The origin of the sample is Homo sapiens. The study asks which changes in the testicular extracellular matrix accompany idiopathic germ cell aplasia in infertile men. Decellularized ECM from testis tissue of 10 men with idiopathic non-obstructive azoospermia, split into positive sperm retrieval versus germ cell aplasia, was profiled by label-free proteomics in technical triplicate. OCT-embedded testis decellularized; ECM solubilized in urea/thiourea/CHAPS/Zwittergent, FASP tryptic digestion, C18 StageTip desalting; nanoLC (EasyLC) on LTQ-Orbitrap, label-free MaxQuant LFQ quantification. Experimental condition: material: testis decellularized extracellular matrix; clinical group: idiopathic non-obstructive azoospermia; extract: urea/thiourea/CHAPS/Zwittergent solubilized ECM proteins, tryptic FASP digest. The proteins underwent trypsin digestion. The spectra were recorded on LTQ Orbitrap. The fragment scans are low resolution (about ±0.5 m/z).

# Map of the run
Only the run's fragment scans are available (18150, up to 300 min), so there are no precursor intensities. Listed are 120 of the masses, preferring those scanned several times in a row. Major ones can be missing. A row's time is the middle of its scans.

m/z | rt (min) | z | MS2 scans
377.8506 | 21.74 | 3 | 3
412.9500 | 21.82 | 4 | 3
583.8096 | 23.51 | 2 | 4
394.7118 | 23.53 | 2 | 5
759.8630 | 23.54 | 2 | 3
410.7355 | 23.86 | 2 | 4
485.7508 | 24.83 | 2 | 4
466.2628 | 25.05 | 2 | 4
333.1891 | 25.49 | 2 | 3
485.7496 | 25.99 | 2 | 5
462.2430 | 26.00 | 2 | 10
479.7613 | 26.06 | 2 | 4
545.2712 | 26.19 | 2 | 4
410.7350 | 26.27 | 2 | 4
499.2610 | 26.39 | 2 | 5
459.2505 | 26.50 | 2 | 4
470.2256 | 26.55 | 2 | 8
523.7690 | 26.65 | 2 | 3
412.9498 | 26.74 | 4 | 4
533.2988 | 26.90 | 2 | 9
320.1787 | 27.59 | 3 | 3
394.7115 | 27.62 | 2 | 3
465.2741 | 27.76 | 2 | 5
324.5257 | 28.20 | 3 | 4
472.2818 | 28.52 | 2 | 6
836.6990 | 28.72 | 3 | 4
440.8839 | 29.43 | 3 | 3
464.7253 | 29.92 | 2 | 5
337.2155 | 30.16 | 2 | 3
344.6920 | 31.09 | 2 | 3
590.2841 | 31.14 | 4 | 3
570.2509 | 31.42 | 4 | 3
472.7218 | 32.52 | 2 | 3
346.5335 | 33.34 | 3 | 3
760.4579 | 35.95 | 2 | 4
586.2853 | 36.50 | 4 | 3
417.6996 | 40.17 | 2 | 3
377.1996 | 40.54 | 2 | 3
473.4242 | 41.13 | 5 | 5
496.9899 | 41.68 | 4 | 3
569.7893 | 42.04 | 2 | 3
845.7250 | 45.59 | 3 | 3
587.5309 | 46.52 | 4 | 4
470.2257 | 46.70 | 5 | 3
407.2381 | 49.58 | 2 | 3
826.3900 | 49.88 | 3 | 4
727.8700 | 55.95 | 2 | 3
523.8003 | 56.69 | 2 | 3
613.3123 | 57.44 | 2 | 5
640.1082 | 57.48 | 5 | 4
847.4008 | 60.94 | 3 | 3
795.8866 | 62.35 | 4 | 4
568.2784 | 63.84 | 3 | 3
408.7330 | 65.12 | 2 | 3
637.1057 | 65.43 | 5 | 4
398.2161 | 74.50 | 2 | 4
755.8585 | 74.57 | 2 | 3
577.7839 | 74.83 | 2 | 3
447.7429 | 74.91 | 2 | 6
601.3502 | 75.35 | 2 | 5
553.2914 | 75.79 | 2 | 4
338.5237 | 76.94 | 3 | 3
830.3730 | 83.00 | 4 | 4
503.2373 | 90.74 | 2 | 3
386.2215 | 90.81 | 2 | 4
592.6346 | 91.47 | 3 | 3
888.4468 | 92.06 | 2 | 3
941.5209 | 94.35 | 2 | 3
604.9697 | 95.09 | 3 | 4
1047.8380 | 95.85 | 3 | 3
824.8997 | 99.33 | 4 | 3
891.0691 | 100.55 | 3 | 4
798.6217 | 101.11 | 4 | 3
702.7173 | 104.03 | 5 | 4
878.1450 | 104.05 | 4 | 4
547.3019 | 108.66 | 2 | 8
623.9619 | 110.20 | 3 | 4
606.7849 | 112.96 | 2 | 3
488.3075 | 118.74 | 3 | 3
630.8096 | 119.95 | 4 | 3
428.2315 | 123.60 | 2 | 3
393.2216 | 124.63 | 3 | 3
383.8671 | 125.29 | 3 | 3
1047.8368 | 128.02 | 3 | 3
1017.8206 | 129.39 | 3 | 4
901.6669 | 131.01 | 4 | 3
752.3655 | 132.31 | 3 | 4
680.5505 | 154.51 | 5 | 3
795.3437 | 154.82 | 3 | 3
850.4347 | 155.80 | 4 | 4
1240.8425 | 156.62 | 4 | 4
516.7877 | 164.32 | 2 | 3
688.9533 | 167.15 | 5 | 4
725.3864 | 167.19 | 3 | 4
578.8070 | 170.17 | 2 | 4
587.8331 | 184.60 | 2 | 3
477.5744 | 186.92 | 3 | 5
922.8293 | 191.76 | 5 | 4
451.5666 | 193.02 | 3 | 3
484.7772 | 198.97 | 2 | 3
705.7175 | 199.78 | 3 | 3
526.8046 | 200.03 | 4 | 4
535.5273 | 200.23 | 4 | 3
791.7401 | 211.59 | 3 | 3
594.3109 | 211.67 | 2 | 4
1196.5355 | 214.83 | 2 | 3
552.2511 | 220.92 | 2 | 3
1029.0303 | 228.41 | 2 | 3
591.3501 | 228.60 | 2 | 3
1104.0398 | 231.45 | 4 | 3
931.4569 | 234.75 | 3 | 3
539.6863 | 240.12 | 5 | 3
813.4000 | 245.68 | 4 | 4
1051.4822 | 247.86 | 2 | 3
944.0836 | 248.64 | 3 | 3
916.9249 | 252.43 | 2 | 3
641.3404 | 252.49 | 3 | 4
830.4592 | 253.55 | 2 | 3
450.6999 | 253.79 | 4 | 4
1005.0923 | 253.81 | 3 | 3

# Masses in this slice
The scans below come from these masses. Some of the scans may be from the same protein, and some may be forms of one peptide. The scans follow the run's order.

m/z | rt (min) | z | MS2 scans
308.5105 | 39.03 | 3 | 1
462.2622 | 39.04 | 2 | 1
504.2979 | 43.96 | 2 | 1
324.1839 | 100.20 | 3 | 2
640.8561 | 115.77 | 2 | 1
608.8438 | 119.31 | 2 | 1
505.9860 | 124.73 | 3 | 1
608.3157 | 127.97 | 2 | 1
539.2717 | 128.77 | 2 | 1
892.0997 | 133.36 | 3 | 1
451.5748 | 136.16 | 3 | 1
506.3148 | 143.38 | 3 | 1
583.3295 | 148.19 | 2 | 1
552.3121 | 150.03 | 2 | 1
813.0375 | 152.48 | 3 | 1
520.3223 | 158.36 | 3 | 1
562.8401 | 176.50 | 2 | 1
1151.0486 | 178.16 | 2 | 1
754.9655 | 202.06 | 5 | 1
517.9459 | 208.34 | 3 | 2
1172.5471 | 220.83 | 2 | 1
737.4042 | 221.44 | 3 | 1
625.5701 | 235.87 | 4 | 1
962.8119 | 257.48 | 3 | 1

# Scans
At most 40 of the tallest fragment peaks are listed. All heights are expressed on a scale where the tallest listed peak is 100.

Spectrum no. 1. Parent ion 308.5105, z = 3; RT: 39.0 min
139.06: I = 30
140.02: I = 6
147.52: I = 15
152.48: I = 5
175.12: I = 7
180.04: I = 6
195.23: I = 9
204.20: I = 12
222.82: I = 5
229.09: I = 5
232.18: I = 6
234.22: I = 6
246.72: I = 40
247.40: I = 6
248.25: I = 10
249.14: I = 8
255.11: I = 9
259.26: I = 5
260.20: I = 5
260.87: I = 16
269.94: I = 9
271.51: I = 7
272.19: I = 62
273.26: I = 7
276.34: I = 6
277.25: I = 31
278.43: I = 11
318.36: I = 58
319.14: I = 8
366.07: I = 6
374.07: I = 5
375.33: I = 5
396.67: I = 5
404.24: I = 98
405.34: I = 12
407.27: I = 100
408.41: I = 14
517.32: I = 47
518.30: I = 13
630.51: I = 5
Peaks accounted for:
175.12: y(1)
404.24: y(3)
517.32: y(4)
259.26: y(4)(2+)
630.51: y(5)
147.52: b(2)(2+)
407.27: b(3)
204.20: b(3)(2+)
260.87: b(4)(2+)
318.36: b(5)(2+)
272.19: y(2)-NH3
277.25: b(2)-NH3
405.34: y(3) isotope
408.41: b(3) isotope
518.30: y(4) isotope
Interpretation: RHIIDNR
ID confidence: 0.95
Close rivals: none

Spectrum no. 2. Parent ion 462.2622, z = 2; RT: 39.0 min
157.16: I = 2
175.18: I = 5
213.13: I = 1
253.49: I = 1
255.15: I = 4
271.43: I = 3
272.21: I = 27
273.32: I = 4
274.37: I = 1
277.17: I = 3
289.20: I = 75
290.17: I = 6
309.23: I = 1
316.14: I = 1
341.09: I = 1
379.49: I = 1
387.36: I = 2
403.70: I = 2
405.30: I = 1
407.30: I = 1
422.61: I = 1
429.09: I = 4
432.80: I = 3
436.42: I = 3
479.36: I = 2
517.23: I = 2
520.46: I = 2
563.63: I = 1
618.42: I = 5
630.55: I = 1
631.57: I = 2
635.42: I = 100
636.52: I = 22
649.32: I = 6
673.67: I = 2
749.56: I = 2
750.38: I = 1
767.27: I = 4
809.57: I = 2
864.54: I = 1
Peaks accounted for:
175.18: y(1)
289.20: y(2)
767.27: y(6)
635.42: b(5)
157.16: y(1)-H2O
272.21: y(2)-NH3
387.36: y(3)-NH3
277.17: b(2)-NH3
618.42: b(5)-NH3
636.52: b(5) isotope
Interpretation: RHIIDNR
ID confidence: 0.99
Close rivals: none

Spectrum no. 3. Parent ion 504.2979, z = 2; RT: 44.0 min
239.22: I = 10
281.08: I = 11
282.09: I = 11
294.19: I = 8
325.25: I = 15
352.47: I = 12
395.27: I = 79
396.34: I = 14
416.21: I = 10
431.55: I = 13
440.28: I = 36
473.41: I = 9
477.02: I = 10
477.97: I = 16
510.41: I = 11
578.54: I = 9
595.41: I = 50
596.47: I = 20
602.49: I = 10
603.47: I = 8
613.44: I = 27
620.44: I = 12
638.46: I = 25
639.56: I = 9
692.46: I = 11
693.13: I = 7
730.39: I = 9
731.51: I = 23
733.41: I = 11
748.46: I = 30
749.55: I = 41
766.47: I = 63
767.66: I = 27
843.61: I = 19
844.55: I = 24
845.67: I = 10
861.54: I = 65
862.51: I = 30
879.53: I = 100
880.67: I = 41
Peaks accounted for:
294.19: y(2)
395.27: y(3)
510.41: y(4)
638.46: y(5)
766.47: y(6)
879.53: y(7)
440.28: y(7)(2+)
613.44: b(5)
861.54: b(7)
620.44: y(5)-H2O
595.41: b(5)-H2O
843.61: b(7)-H2O
844.55: b(7)-NH3
431.55: b(7)(2+) or y(7)-H2O(2+)
396.34: y(3) isotope
596.47: b(5)-H2O isotope
639.56: y(5) isotope
767.66: y(6) isotope
845.67: b(7)-NH3 isotope
862.51: b(7) isotope
880.67: y(7) isotope
Interpretation: KIQKDTFK
ID confidence: 0.99
Close rivals: none

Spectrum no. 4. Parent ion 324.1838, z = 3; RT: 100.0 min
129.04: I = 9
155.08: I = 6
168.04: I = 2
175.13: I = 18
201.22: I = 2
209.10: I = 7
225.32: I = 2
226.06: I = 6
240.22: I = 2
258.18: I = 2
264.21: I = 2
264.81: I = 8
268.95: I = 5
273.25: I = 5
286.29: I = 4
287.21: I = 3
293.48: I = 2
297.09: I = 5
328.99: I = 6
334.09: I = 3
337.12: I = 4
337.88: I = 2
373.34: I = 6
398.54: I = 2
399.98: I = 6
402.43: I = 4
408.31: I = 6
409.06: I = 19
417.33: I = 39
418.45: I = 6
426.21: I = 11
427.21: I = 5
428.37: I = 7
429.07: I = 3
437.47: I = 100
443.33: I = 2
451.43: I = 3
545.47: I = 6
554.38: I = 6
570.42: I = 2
Peaks accounted for:
175.13: y(1)
417.33: y(3)
545.47: y(4)
373.34: y(6)(2+)
409.06: y(7)(2+)
437.47: y(8)(2+)
155.08: b(2)
226.06: b(3)
297.09: b(4)
426.21: b(5)
554.38: b(6)
418.45: y(3) isotope
Interpretation: PGAAEKIER
ID confidence: 0.99
Close rivals: none

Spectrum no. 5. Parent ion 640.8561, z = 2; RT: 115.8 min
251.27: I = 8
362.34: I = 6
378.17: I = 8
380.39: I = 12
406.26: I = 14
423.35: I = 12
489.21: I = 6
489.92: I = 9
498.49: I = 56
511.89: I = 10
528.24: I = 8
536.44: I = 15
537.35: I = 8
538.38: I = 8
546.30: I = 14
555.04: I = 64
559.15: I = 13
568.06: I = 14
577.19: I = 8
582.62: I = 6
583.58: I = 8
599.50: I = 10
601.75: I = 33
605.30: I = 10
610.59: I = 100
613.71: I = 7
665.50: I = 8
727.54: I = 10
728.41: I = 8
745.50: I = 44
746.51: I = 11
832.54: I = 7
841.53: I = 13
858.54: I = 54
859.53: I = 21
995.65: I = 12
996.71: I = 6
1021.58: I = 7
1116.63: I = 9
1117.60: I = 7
Peaks accounted for:
745.50: y(6)
858.54: y(7)
995.65: y(8)
498.49: y(8)(2+)
555.04: y(9)(2+)
423.35: b(3)
536.44: b(4)
665.50: b(5)
1021.58: b(8)
568.06: b(9)(2+)
599.50: y(5)-NH3
727.54: y(6)-H2O
841.53: y(7)-NH3
406.26: b(3)-NH3
1116.63: b(9)-H2O
746.51: y(6) isotope
859.53: y(7) isotope
996.71: y(8) isotope
Interpretation: (+43.01)-EIHLENNKLK
ID confidence: 0.90
Close rivals: none

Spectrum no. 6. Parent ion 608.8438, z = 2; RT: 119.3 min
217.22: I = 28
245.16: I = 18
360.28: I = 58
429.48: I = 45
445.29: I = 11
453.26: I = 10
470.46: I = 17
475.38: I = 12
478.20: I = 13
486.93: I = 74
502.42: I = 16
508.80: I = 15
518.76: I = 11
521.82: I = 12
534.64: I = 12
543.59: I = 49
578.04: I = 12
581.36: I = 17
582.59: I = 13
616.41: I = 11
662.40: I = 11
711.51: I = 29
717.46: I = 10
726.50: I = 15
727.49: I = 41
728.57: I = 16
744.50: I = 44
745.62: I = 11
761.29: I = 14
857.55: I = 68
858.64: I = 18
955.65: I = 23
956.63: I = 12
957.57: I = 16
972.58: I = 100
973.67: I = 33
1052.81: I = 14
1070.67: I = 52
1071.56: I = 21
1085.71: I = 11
Peaks accounted for:
502.42: y(4)
616.41: y(5)
744.50: y(6)
857.55: y(7)
429.48: y(7)(2+)
972.58: y(8)
486.93: y(8)(2+)
1085.71: y(9)
543.59: y(9)(2+)
245.16: b(2)
360.28: b(3)
957.57: b(8)
1070.67: b(9)
726.50: y(6)-H2O
727.49: y(6)-NH3
955.65: y(8)-NH3
217.22: a(2)
445.29: a(4)
728.57: y(6)-NH3 isotope
745.62: y(6) isotope
858.64: y(7) isotope
956.63: y(8)-NH3 isotope
973.67: y(8) isotope
1071.56: b(9) isotope
Interpretation: MLDLQNNKIK
ID confidence: 0.99
Close rivals: none

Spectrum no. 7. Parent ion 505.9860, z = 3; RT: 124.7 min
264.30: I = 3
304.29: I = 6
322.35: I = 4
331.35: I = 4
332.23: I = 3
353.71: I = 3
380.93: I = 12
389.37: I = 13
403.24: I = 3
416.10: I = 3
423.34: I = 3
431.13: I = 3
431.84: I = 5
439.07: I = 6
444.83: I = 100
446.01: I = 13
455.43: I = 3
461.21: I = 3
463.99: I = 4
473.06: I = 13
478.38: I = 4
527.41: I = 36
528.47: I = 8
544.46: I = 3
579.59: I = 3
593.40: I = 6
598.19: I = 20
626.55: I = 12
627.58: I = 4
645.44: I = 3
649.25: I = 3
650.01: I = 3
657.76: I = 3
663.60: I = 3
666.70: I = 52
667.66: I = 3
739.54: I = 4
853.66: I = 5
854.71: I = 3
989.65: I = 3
Peaks accounted for:
331.35: y(3)
527.41: y(5)
264.30: y(5)(2+)
626.55: y(6)
739.54: y(7)
853.66: y(8)
598.19: y(11)(2+)
666.70: y(12)(2+)
444.83: y(12)(3+)
322.35: b(3)
663.60: b(6)
389.37: b(7)(2+)
989.65: b(9)
593.40: b(11)(2+)
304.29: b(3)-H2O
645.44: b(6)-H2O
528.47: y(5) isotope
627.58: y(6) isotope
854.71: y(8) isotope
Interpretation: AIHNKVNIVPVIAK
ID confidence: 0.99
Close rivals: none

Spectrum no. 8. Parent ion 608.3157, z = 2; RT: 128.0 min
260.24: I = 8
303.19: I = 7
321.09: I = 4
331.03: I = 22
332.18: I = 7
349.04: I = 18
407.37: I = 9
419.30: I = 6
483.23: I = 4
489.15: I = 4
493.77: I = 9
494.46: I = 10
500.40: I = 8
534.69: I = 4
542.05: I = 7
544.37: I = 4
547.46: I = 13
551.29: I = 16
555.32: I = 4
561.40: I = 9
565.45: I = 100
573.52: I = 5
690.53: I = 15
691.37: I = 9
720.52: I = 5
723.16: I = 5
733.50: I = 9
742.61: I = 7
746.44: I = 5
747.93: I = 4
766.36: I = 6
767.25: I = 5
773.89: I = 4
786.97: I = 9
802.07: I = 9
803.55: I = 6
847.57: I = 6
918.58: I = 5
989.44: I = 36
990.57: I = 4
Peaks accounted for:
303.19: y(2)
561.40: y(4)
690.53: y(5)
803.55: y(6)
918.58: y(7)
989.44: y(8)
544.37: y(4)-NH3
990.57: y(8) isotope
Interpretation: IIADLEEEQR
ID confidence: 0.99
Close rivals: none

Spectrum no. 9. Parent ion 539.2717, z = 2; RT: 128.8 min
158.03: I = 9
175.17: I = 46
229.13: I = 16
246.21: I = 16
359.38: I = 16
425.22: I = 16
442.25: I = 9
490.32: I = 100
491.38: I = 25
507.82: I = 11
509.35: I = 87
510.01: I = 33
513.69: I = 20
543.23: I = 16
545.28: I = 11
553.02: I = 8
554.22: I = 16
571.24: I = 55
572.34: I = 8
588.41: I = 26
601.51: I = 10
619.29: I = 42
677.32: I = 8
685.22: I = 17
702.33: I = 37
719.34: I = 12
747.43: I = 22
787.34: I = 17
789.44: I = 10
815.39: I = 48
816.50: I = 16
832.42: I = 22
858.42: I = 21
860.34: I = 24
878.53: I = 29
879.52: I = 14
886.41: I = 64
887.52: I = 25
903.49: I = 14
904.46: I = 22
Peaks accounted for:
175.17: y(1)
246.21: y(2)
359.38: y(3)
490.32: y(4)
619.29: y(5)
747.43: y(6)
878.53: y(7)
588.41: b(4)
719.34: b(5)
832.42: b(6)
903.49: b(7)
229.13: y(2)-NH3
442.25: b(3)-NH3
571.24: b(4)-NH3
702.33: b(5)-NH3
815.39: b(6)-NH3
886.41: b(7)-NH3
491.38: y(4) isotope
572.34: b(4)-NH3 isotope
816.50: b(6)-NH3 isotope
879.52: y(7) isotope
887.52: b(7)-NH3 isotope
Interpretation: (+43.01)-RMQEMIAR
ID confidence: 0.90
Close rivals: none

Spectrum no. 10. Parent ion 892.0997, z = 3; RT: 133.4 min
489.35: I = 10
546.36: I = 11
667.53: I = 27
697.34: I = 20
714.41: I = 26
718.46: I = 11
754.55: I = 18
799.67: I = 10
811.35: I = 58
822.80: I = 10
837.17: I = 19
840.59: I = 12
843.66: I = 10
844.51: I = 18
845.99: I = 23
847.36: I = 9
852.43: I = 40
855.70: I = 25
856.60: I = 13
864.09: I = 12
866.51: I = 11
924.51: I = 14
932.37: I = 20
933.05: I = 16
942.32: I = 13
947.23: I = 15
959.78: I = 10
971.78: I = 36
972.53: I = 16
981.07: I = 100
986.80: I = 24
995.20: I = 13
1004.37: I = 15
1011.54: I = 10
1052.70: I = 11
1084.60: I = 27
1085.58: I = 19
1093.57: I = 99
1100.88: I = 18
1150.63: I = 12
Peaks accounted for:
667.53: y(7)
754.55: y(8)
811.35: y(9)
1052.70: y(12)
852.43: y(19)(2+)
981.07: y(22)(2+)
1093.57: y(25)(2+)
1150.63: y(26)(2+)
489.35: b(5)
714.41: b(8)
971.78: b(11)
1084.60: b(12)
840.59: b(19)(2+)
697.34: b(8)-NH3
866.51: b(10)-H2O
924.51: y(10) or y(21)(2+)
1085.58: b(12) isotope
Interpretation: GFP(+15.99)GNPGAP(+15.99)GSP(+15.99)GPAGQQGAIGSP(+15.99)GPAGPR
ID confidence: 0.30
Close rivals: none

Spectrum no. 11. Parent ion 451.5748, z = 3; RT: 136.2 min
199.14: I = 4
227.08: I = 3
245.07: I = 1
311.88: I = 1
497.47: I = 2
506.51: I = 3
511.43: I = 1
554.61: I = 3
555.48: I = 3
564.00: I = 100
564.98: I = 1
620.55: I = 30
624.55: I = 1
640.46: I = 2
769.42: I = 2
Peaks accounted for:
640.46: y(5)
769.42: y(6)
506.51: y(8)(2+)
564.00: y(9)(2+)
620.55: y(10)(2+)
227.08: b(2)
497.47: y(8)-H2O(2+)
199.14: a(2)
Interpretation: ILDEIEEHNIK
ID confidence: 0.99
Close rivals: none

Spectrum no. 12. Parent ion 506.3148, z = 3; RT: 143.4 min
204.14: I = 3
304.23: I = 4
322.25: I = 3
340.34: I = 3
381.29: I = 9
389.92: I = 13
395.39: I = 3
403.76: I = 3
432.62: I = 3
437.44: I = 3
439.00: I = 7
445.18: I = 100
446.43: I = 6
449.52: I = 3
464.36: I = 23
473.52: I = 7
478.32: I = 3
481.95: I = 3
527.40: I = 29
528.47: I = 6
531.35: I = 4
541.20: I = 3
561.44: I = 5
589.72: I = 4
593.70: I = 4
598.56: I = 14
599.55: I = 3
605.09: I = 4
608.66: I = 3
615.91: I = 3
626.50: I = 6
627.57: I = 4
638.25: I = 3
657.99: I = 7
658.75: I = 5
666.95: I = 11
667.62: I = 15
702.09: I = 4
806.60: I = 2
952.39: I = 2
Compared with scan 7, this peptide measures about 0.99 Da heavier. Shared peaks include scan 7's b(3), y(5), y(6), y(11)(2+), y(12)(2+) and y(12)(3+).
Peaks accounted for:
527.40: y(5)
626.50: y(6)
598.56: y(11)(2+)
666.95: y(12)(2+)
445.18: y(12)(3+)
322.25: b(3)
389.92: b(7)(2+)
304.23: b(3)-H2O
528.47: y(5) isotope
Interpretation: AIHN(+0.98)KVNIVPVIAK
ID confidence: 0.75
Close rivals: AIHNKVN(+0.98)IVPVIAK, 0.20
The peaks do not settle the modification site.

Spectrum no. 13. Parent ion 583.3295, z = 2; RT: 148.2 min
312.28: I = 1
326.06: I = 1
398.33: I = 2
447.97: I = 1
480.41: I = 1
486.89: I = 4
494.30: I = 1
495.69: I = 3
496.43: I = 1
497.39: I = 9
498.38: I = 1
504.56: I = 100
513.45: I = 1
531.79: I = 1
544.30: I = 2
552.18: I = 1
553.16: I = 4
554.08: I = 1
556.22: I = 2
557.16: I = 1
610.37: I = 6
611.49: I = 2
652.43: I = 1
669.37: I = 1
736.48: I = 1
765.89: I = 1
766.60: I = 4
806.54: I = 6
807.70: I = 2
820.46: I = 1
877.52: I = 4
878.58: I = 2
Peaks accounted for:
497.39: y(5)
610.37: y(6)
504.56: y(10)(2+)
556.22: b(5)
806.54: y(8)-NH3
498.38: y(5) isotope
557.16: b(5) isotope
611.49: y(6) isotope
807.70: y(8)-NH3 isotope
Interpretation: (+43.01)-DLAGRLPAGPR
ID confidence: 0.85
Close rivals: none

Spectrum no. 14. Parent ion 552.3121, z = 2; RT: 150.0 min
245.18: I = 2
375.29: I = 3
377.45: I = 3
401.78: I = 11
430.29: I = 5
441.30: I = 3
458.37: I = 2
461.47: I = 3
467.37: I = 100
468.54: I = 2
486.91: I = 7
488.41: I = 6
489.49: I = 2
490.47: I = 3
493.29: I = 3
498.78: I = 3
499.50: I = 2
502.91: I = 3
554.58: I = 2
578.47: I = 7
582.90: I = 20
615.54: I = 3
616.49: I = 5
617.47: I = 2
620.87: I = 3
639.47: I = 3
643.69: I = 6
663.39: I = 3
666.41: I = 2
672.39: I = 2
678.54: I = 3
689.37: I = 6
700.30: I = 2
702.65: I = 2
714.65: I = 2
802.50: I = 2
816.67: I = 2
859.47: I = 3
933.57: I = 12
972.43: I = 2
Peaks accounted for: none made
Interpretation: no peptide assigned

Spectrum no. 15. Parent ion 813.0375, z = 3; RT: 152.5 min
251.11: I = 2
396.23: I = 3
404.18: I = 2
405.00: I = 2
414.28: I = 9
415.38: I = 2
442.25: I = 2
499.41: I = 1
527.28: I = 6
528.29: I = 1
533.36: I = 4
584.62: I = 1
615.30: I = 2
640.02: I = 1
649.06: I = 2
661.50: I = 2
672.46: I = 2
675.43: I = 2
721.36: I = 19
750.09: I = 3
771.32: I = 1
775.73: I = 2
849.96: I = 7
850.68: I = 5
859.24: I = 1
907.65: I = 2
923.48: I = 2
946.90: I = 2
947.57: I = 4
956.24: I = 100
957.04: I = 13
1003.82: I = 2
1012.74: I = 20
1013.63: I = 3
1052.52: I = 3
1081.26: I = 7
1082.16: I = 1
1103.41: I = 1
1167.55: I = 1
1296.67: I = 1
Peaks accounted for:
533.36: y(4)
1052.52: y(8)
1296.67: y(10)
649.06: y(10)(2+)
750.09: y(12)(2+)
849.96: y(14)(2+)
907.65: y(15)(2+)
956.24: y(16)(2+)
1012.74: y(17)(2+)
675.43: y(17)(3+)
414.28: b(3)
527.28: b(4)
946.90: y(16)-H2O(2+)
396.23: b(3)-H2O
415.38: b(3) isotope
528.29: b(4) isotope
Interpretation: IYHLPDAESDEDEDFKEQTR
ID confidence: 0.99
Close rivals: none

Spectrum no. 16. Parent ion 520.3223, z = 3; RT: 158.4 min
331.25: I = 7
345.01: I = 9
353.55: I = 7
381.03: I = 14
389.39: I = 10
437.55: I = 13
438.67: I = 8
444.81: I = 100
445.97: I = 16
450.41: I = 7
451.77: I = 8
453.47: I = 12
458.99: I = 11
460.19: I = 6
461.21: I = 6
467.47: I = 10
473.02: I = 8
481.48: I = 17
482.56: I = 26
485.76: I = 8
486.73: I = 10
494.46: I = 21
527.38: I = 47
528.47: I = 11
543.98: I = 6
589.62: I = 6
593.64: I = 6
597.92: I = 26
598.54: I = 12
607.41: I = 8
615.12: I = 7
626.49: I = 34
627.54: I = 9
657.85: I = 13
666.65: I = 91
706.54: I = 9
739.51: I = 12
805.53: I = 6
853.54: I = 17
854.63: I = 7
Relative to scan 7, the neutral mass is about 43.01 Da heavier. The peaks in common include that scan's y(3), y(5), y(6), y(7), y(8), y(11)(2+), y(12)(2+) and y(12)(3+). Moved by the same mass, divided by the ion's charge: scan 7's b(6) to 706.54, b(11)(2+) to 615.12.
Peaks accounted for:
331.25: y(3)
527.38: y(5)
626.49: y(6)
739.51: y(7)
853.54: y(8)
597.92: y(11)(2+)
666.65: y(12)(2+)
444.81: y(12)(3+)
482.56: y(13)(3+)
607.41: b(5)
706.54: b(6)
467.47: b(8)(2+)
615.12: b(11)(2+)
461.21: b(4)-H2O
528.47: y(5) isotope
627.54: y(6) isotope
854.63: y(8) isotope
Interpretation: (+43.01)-AIHNKVNIVPVIAK
ID confidence: 0.75
Close rivals: none

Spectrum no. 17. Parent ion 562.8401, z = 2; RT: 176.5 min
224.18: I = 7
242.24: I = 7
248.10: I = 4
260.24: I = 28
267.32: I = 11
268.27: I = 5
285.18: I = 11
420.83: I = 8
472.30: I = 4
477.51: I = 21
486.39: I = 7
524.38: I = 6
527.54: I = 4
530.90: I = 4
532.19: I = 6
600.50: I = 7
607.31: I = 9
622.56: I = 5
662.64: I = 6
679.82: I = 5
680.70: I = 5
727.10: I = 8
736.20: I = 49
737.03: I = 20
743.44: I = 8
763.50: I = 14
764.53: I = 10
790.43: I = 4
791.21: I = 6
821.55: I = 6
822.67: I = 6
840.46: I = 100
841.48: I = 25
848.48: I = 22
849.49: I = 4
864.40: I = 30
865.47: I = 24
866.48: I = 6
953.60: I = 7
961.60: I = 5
Peaks accounted for:
260.24: y(2)
486.39: y(4)
743.44: y(7)
840.46: y(8)
420.83: y(8)(2+)
953.60: y(9)
477.51: y(9)(2+)
285.18: b(2)
242.24: y(2)-H2O
267.32: b(2)-H2O
848.48: b(8)-NH3
961.60: b(9)-NH3
841.48: y(8) isotope
849.49: b(8)-NH3 isotope
Interpretation: (+43.01)-KIPSGLPELK
ID confidence: 0.90
Close rivals: none

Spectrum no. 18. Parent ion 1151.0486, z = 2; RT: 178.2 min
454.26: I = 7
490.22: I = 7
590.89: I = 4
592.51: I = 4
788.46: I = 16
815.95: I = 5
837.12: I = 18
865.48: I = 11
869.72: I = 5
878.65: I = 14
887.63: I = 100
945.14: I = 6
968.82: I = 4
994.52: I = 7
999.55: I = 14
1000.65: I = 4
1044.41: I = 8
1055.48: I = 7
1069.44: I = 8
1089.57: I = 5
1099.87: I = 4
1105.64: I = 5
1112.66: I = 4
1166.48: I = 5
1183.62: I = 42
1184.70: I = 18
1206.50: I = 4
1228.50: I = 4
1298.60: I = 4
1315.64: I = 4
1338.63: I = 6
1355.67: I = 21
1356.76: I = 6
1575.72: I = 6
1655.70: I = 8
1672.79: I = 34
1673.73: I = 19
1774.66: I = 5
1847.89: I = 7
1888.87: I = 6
Peaks accounted for:
454.26: y(3)
999.55: y(7)
1112.66: y(8)
1183.62: y(9)
1298.60: y(10)
1355.67: y(11)
1575.72: y(13)
788.46: y(13)(2+)
1672.79: y(14)
837.12: y(14)(2+)
887.63: y(15)(2+)
1888.87: y(16)
945.14: y(16)(2+)
994.52: y(17)(2+)
1044.41: y(18)(2+)
1847.89: b(17)
1166.48: y(9)-NH3
1338.63: y(11)-NH3
1655.70: y(14)-NH3
878.65: y(15)-H2O(2+)
1000.65: y(7) isotope
1184.70: y(9) isotope
1356.76: y(11) isotope
1673.73: y(14) isotope
Interpretation: LTVVDTPGYGDAINC(+57.02)RDC(+57.02)FK
ID confidence: 0.99
Close rivals: none

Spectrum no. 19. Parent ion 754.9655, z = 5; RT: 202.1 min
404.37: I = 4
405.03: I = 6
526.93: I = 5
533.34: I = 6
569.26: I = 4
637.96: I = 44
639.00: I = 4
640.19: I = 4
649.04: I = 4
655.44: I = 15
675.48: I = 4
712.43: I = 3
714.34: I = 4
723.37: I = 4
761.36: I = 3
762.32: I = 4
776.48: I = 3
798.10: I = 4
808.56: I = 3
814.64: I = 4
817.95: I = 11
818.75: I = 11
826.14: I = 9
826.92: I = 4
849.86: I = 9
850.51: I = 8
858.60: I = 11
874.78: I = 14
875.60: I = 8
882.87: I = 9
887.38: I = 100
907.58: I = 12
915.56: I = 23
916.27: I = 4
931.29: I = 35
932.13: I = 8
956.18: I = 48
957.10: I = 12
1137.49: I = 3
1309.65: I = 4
Against scan 15, this peptide measures about 1333.70 Da heavier. The peaks in common include scan 15's y(4), y(10)(2+), y(15)(2+), y(16)(2+) and y(17)(3+).
Peaks accounted for:
404.37: y(3)
533.34: y(4)
808.56: y(6)
526.93: y(8)(2+)
649.04: y(10)(2+)
907.58: y(15)(2+)
956.18: y(16)(2+)
637.96: y(16)(3+)
675.48: y(17)(3+)
874.78: b(14)(2+)
931.29: b(15)(2+)
826.14: b(21)(3+)
849.86: y(14)(2+) or y(21)-H2O(3+)
Interpretation: ILDEIEEHNIKIYHLPDAESDEDEDFKEQTR
ID confidence: 0.90
Close rivals: none

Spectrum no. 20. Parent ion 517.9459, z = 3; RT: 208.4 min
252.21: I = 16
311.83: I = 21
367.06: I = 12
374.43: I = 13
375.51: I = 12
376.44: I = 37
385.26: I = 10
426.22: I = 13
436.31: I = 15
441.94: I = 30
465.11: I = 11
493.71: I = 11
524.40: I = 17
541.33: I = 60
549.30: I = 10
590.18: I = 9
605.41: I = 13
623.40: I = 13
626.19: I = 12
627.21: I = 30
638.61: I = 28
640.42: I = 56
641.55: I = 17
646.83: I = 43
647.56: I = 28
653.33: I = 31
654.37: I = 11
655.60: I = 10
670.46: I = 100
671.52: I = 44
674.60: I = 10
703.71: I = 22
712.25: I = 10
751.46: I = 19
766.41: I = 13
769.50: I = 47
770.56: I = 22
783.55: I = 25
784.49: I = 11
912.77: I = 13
Peaks accounted for:
374.43: y(3)
640.42: y(5)
769.50: y(6)
385.26: y(6)(2+)
441.94: y(7)(2+)
541.33: b(4)
670.46: b(5)
783.55: b(6)
590.18: b(9)(2+)
646.83: b(10)(2+)
703.71: b(11)(2+)
623.40: y(5)-NH3
751.46: y(6)-H2O
524.40: b(4)-NH3
376.44: y(9)(3+) or y(6)-H2O(2+)
641.55: y(5) isotope
671.52: b(5) isotope
770.56: y(6) isotope
784.49: b(6) isotope
Interpretation: (+43.01)-RILDEIEEHNIK
ID confidence: 0.75
Close rivals: none

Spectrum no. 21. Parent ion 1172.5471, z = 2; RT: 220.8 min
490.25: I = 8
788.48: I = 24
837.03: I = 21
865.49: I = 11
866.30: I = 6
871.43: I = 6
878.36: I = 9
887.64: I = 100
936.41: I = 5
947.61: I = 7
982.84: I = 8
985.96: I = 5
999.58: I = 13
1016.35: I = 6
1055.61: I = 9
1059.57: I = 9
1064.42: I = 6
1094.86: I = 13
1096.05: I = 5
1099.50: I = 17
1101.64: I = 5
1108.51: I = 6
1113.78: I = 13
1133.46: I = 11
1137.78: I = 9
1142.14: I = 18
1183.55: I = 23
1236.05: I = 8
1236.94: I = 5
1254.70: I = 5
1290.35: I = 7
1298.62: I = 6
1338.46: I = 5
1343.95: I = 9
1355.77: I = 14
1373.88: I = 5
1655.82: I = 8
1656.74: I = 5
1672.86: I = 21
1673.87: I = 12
Peaks accounted for:
999.58: y(7)
1183.55: y(9)
1298.62: y(10)
1355.77: y(11)
788.48: y(13)(2+)
1672.86: y(14)
837.03: y(14)(2+)
887.64: y(15)(2+)
1094.86: y(19)(2+)
1099.50: b(19)(2+)
1655.82: y(14)-NH3
1656.74: y(14)-NH3 isotope
1673.87: y(14) isotope
Interpretation: (+43.01)-LTVVDTPGYGDAINC(+57.02)RDC(+57.02)FK
ID confidence: 0.35
Close rivals: none

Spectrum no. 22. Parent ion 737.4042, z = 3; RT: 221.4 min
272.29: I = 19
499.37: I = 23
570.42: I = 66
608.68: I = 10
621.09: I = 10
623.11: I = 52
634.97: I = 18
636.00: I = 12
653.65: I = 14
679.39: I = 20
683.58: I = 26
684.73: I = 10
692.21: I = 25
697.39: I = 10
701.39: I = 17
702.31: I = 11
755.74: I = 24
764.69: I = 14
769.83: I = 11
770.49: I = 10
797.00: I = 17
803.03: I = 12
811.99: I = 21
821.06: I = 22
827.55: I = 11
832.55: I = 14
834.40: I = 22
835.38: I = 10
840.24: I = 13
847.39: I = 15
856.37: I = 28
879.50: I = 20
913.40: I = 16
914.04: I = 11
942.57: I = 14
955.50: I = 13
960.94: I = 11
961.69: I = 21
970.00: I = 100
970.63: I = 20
Peaks accounted for:
272.29: y(2)
499.37: y(4)
570.42: y(5)
770.49: y(7)
827.55: y(8)
942.57: y(9)
697.39: b(7)
634.97: b(12)(2+)
764.69: b(15)(2+)
821.06: b(16)(2+)
970.00: b(19)(2+)
811.99: b(16)-H2O(2+)
683.58: y(6) or b(13)-H2O(2+)
Interpretation: LGLGNNKITDIEN(+0.98)GSLANIPR
ID confidence: 0.90
Close rivals: none

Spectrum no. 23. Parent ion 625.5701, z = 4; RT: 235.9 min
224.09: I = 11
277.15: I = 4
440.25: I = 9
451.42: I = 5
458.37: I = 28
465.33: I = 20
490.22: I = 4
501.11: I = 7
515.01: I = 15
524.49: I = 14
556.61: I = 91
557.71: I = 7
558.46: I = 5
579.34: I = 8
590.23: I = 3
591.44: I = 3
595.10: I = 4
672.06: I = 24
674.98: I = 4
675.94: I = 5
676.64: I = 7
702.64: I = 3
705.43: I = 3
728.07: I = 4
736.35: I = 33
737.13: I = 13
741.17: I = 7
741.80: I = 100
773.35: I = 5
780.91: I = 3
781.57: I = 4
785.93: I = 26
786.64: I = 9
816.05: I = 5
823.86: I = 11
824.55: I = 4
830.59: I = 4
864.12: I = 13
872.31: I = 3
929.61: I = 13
Peaks accounted for:
672.06: y(11)(2+)
736.35: y(12)(2+)
785.93: y(13)(2+)
524.49: y(13)(3+)
864.12: y(15)(2+)
490.22: b(4)
773.35: b(6)
830.59: b(7)
929.61: b(8)
465.33: b(8)(2+)
515.01: b(9)(2+)
579.34: b(10)(2+)
Interpretation: GRLYPWGVVEVENPEHN(+0.98)DFLK
ID confidence: 0.60
Close rivals: GRLYPWGVVEVEN(+0.98)PEHNDFLK, 0.20
The peaks do not settle the modification site.

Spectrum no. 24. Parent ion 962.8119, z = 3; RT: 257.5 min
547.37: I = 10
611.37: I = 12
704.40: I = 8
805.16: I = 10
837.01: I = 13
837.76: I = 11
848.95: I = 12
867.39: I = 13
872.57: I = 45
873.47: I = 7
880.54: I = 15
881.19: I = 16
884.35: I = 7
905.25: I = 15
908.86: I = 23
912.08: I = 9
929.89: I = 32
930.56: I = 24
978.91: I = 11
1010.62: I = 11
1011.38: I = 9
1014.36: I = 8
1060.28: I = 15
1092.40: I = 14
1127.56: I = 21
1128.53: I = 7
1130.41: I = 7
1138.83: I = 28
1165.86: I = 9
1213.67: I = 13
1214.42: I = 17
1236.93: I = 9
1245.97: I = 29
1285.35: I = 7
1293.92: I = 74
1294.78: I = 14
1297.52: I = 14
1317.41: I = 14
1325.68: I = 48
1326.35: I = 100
Peaks accounted for:
611.37: y(5)
837.01: y(15)(2+)
880.54: y(16)(2+)
1010.62: y(18)(2+)
1092.40: y(19)(2+)
1165.86: y(20)(2+)
1245.97: y(21)(2+)
1325.68: y(22)(2+)
884.35: y(22)(3+)
929.89: y(23)(3+)
704.40: b(5)
867.39: b(6)
1014.36: b(7)
1127.56: b(8)
1214.42: b(9)
912.08: b(15)(2+)
1138.83: b(19)(2+)
1297.52: b(22)(2+)
1130.41: b(19)-NH3(2+)
1128.53: b(8) isotope
Interpretation: VHC(+57.02)C(+57.02)FYFISPFGHGLKPLDVAFM(+15.99)K
ID confidence: 0.90
Close rivals: none

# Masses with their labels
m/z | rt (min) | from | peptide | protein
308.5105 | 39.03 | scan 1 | RHIIDNR | SEPTIN2
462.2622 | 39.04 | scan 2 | RHIIDNR | SEPTIN2
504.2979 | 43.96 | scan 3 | KIQKDTFK | ASPN
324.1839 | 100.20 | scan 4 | PGAAEKIER | SEPTIN2
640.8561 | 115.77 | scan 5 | (+43.01)-EIHLENNKLK | ASPN
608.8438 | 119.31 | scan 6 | MLDLQNNKIK | ASPN
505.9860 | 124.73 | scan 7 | AIHNKVNIVPVIAK | SEPTIN2
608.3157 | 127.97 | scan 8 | IIADLEEEQR | UTRN
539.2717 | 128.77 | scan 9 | (+43.01)-RMQEMIAR | SEPTIN2
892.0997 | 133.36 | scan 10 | GFP(+15.99)GNPGAP(+15.99)GSP(+15.99)GPAGQQGAIGSP(+15.99)GPAGPR (only a guess) | COL3A1, if the peptide is right
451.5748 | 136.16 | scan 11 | ILDEIEEHNIK | SEPTIN2
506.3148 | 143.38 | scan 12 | AIHN(+0.98)KVNIVPVIAK (site uncertain) | SEPTIN2
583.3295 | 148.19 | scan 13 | (+43.01)-DLAGRLPAGPR | PHB2
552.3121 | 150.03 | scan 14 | not assigned | -
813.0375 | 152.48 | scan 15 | IYHLPDAESDEDEDFKEQTR | SEPTIN2
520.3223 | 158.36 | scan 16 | (+43.01)-AIHNKVNIVPVIAK (uncertain) | SEPTIN2, if the peptide is right
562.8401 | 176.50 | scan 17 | (+43.01)-KIPSGLPELK | ASPN
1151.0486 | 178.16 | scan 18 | LTVVDTPGYGDAINC(+57.02)RDC(+57.02)FK | SEPTIN2
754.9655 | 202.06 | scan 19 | ILDEIEEHNIKIYHLPDAESDEDEDFKEQTR | SEPTIN2
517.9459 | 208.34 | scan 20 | (+43.01)-RILDEIEEHNIK (uncertain) | SEPTIN2, if the peptide is right
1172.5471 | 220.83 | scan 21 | (+43.01)-LTVVDTPGYGDAINC(+57.02)RDC(+57.02)FK (only a guess) | SEPTIN2, if the peptide is right
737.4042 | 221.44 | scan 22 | LGLGNNKITDIEN(+0.98)GSLANIPR | ASPN
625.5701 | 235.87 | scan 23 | GRLYPWGVVEVENPEHN(+0.98)DFLK (uncertain) | SEPTIN2, if the peptide is right
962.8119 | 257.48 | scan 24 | VHC(+57.02)C(+57.02)FYFISPFGHGLKPLDVAFM(+15.99)K | SEPTIN2

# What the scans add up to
- Scans 1, 2, 4, 7, 9, 11, 12, 15, 18, 19 and 24: 9 peptides of Septin-2 (SEPTIN2, Q15019). These scans cover residues 69-77, 97-116, 139-183, 199-229 and 331-338 of its 361 residues. Scans 16, 20, 21 and 23 may belong here too.
- Scans 3, 5, 6, 17 and 22: 5 peptides of Asporin (ASPN, Q9BXN1). These scans cover residues 106-115, 185-192, 270-290 and 293-312 of its 380 residues.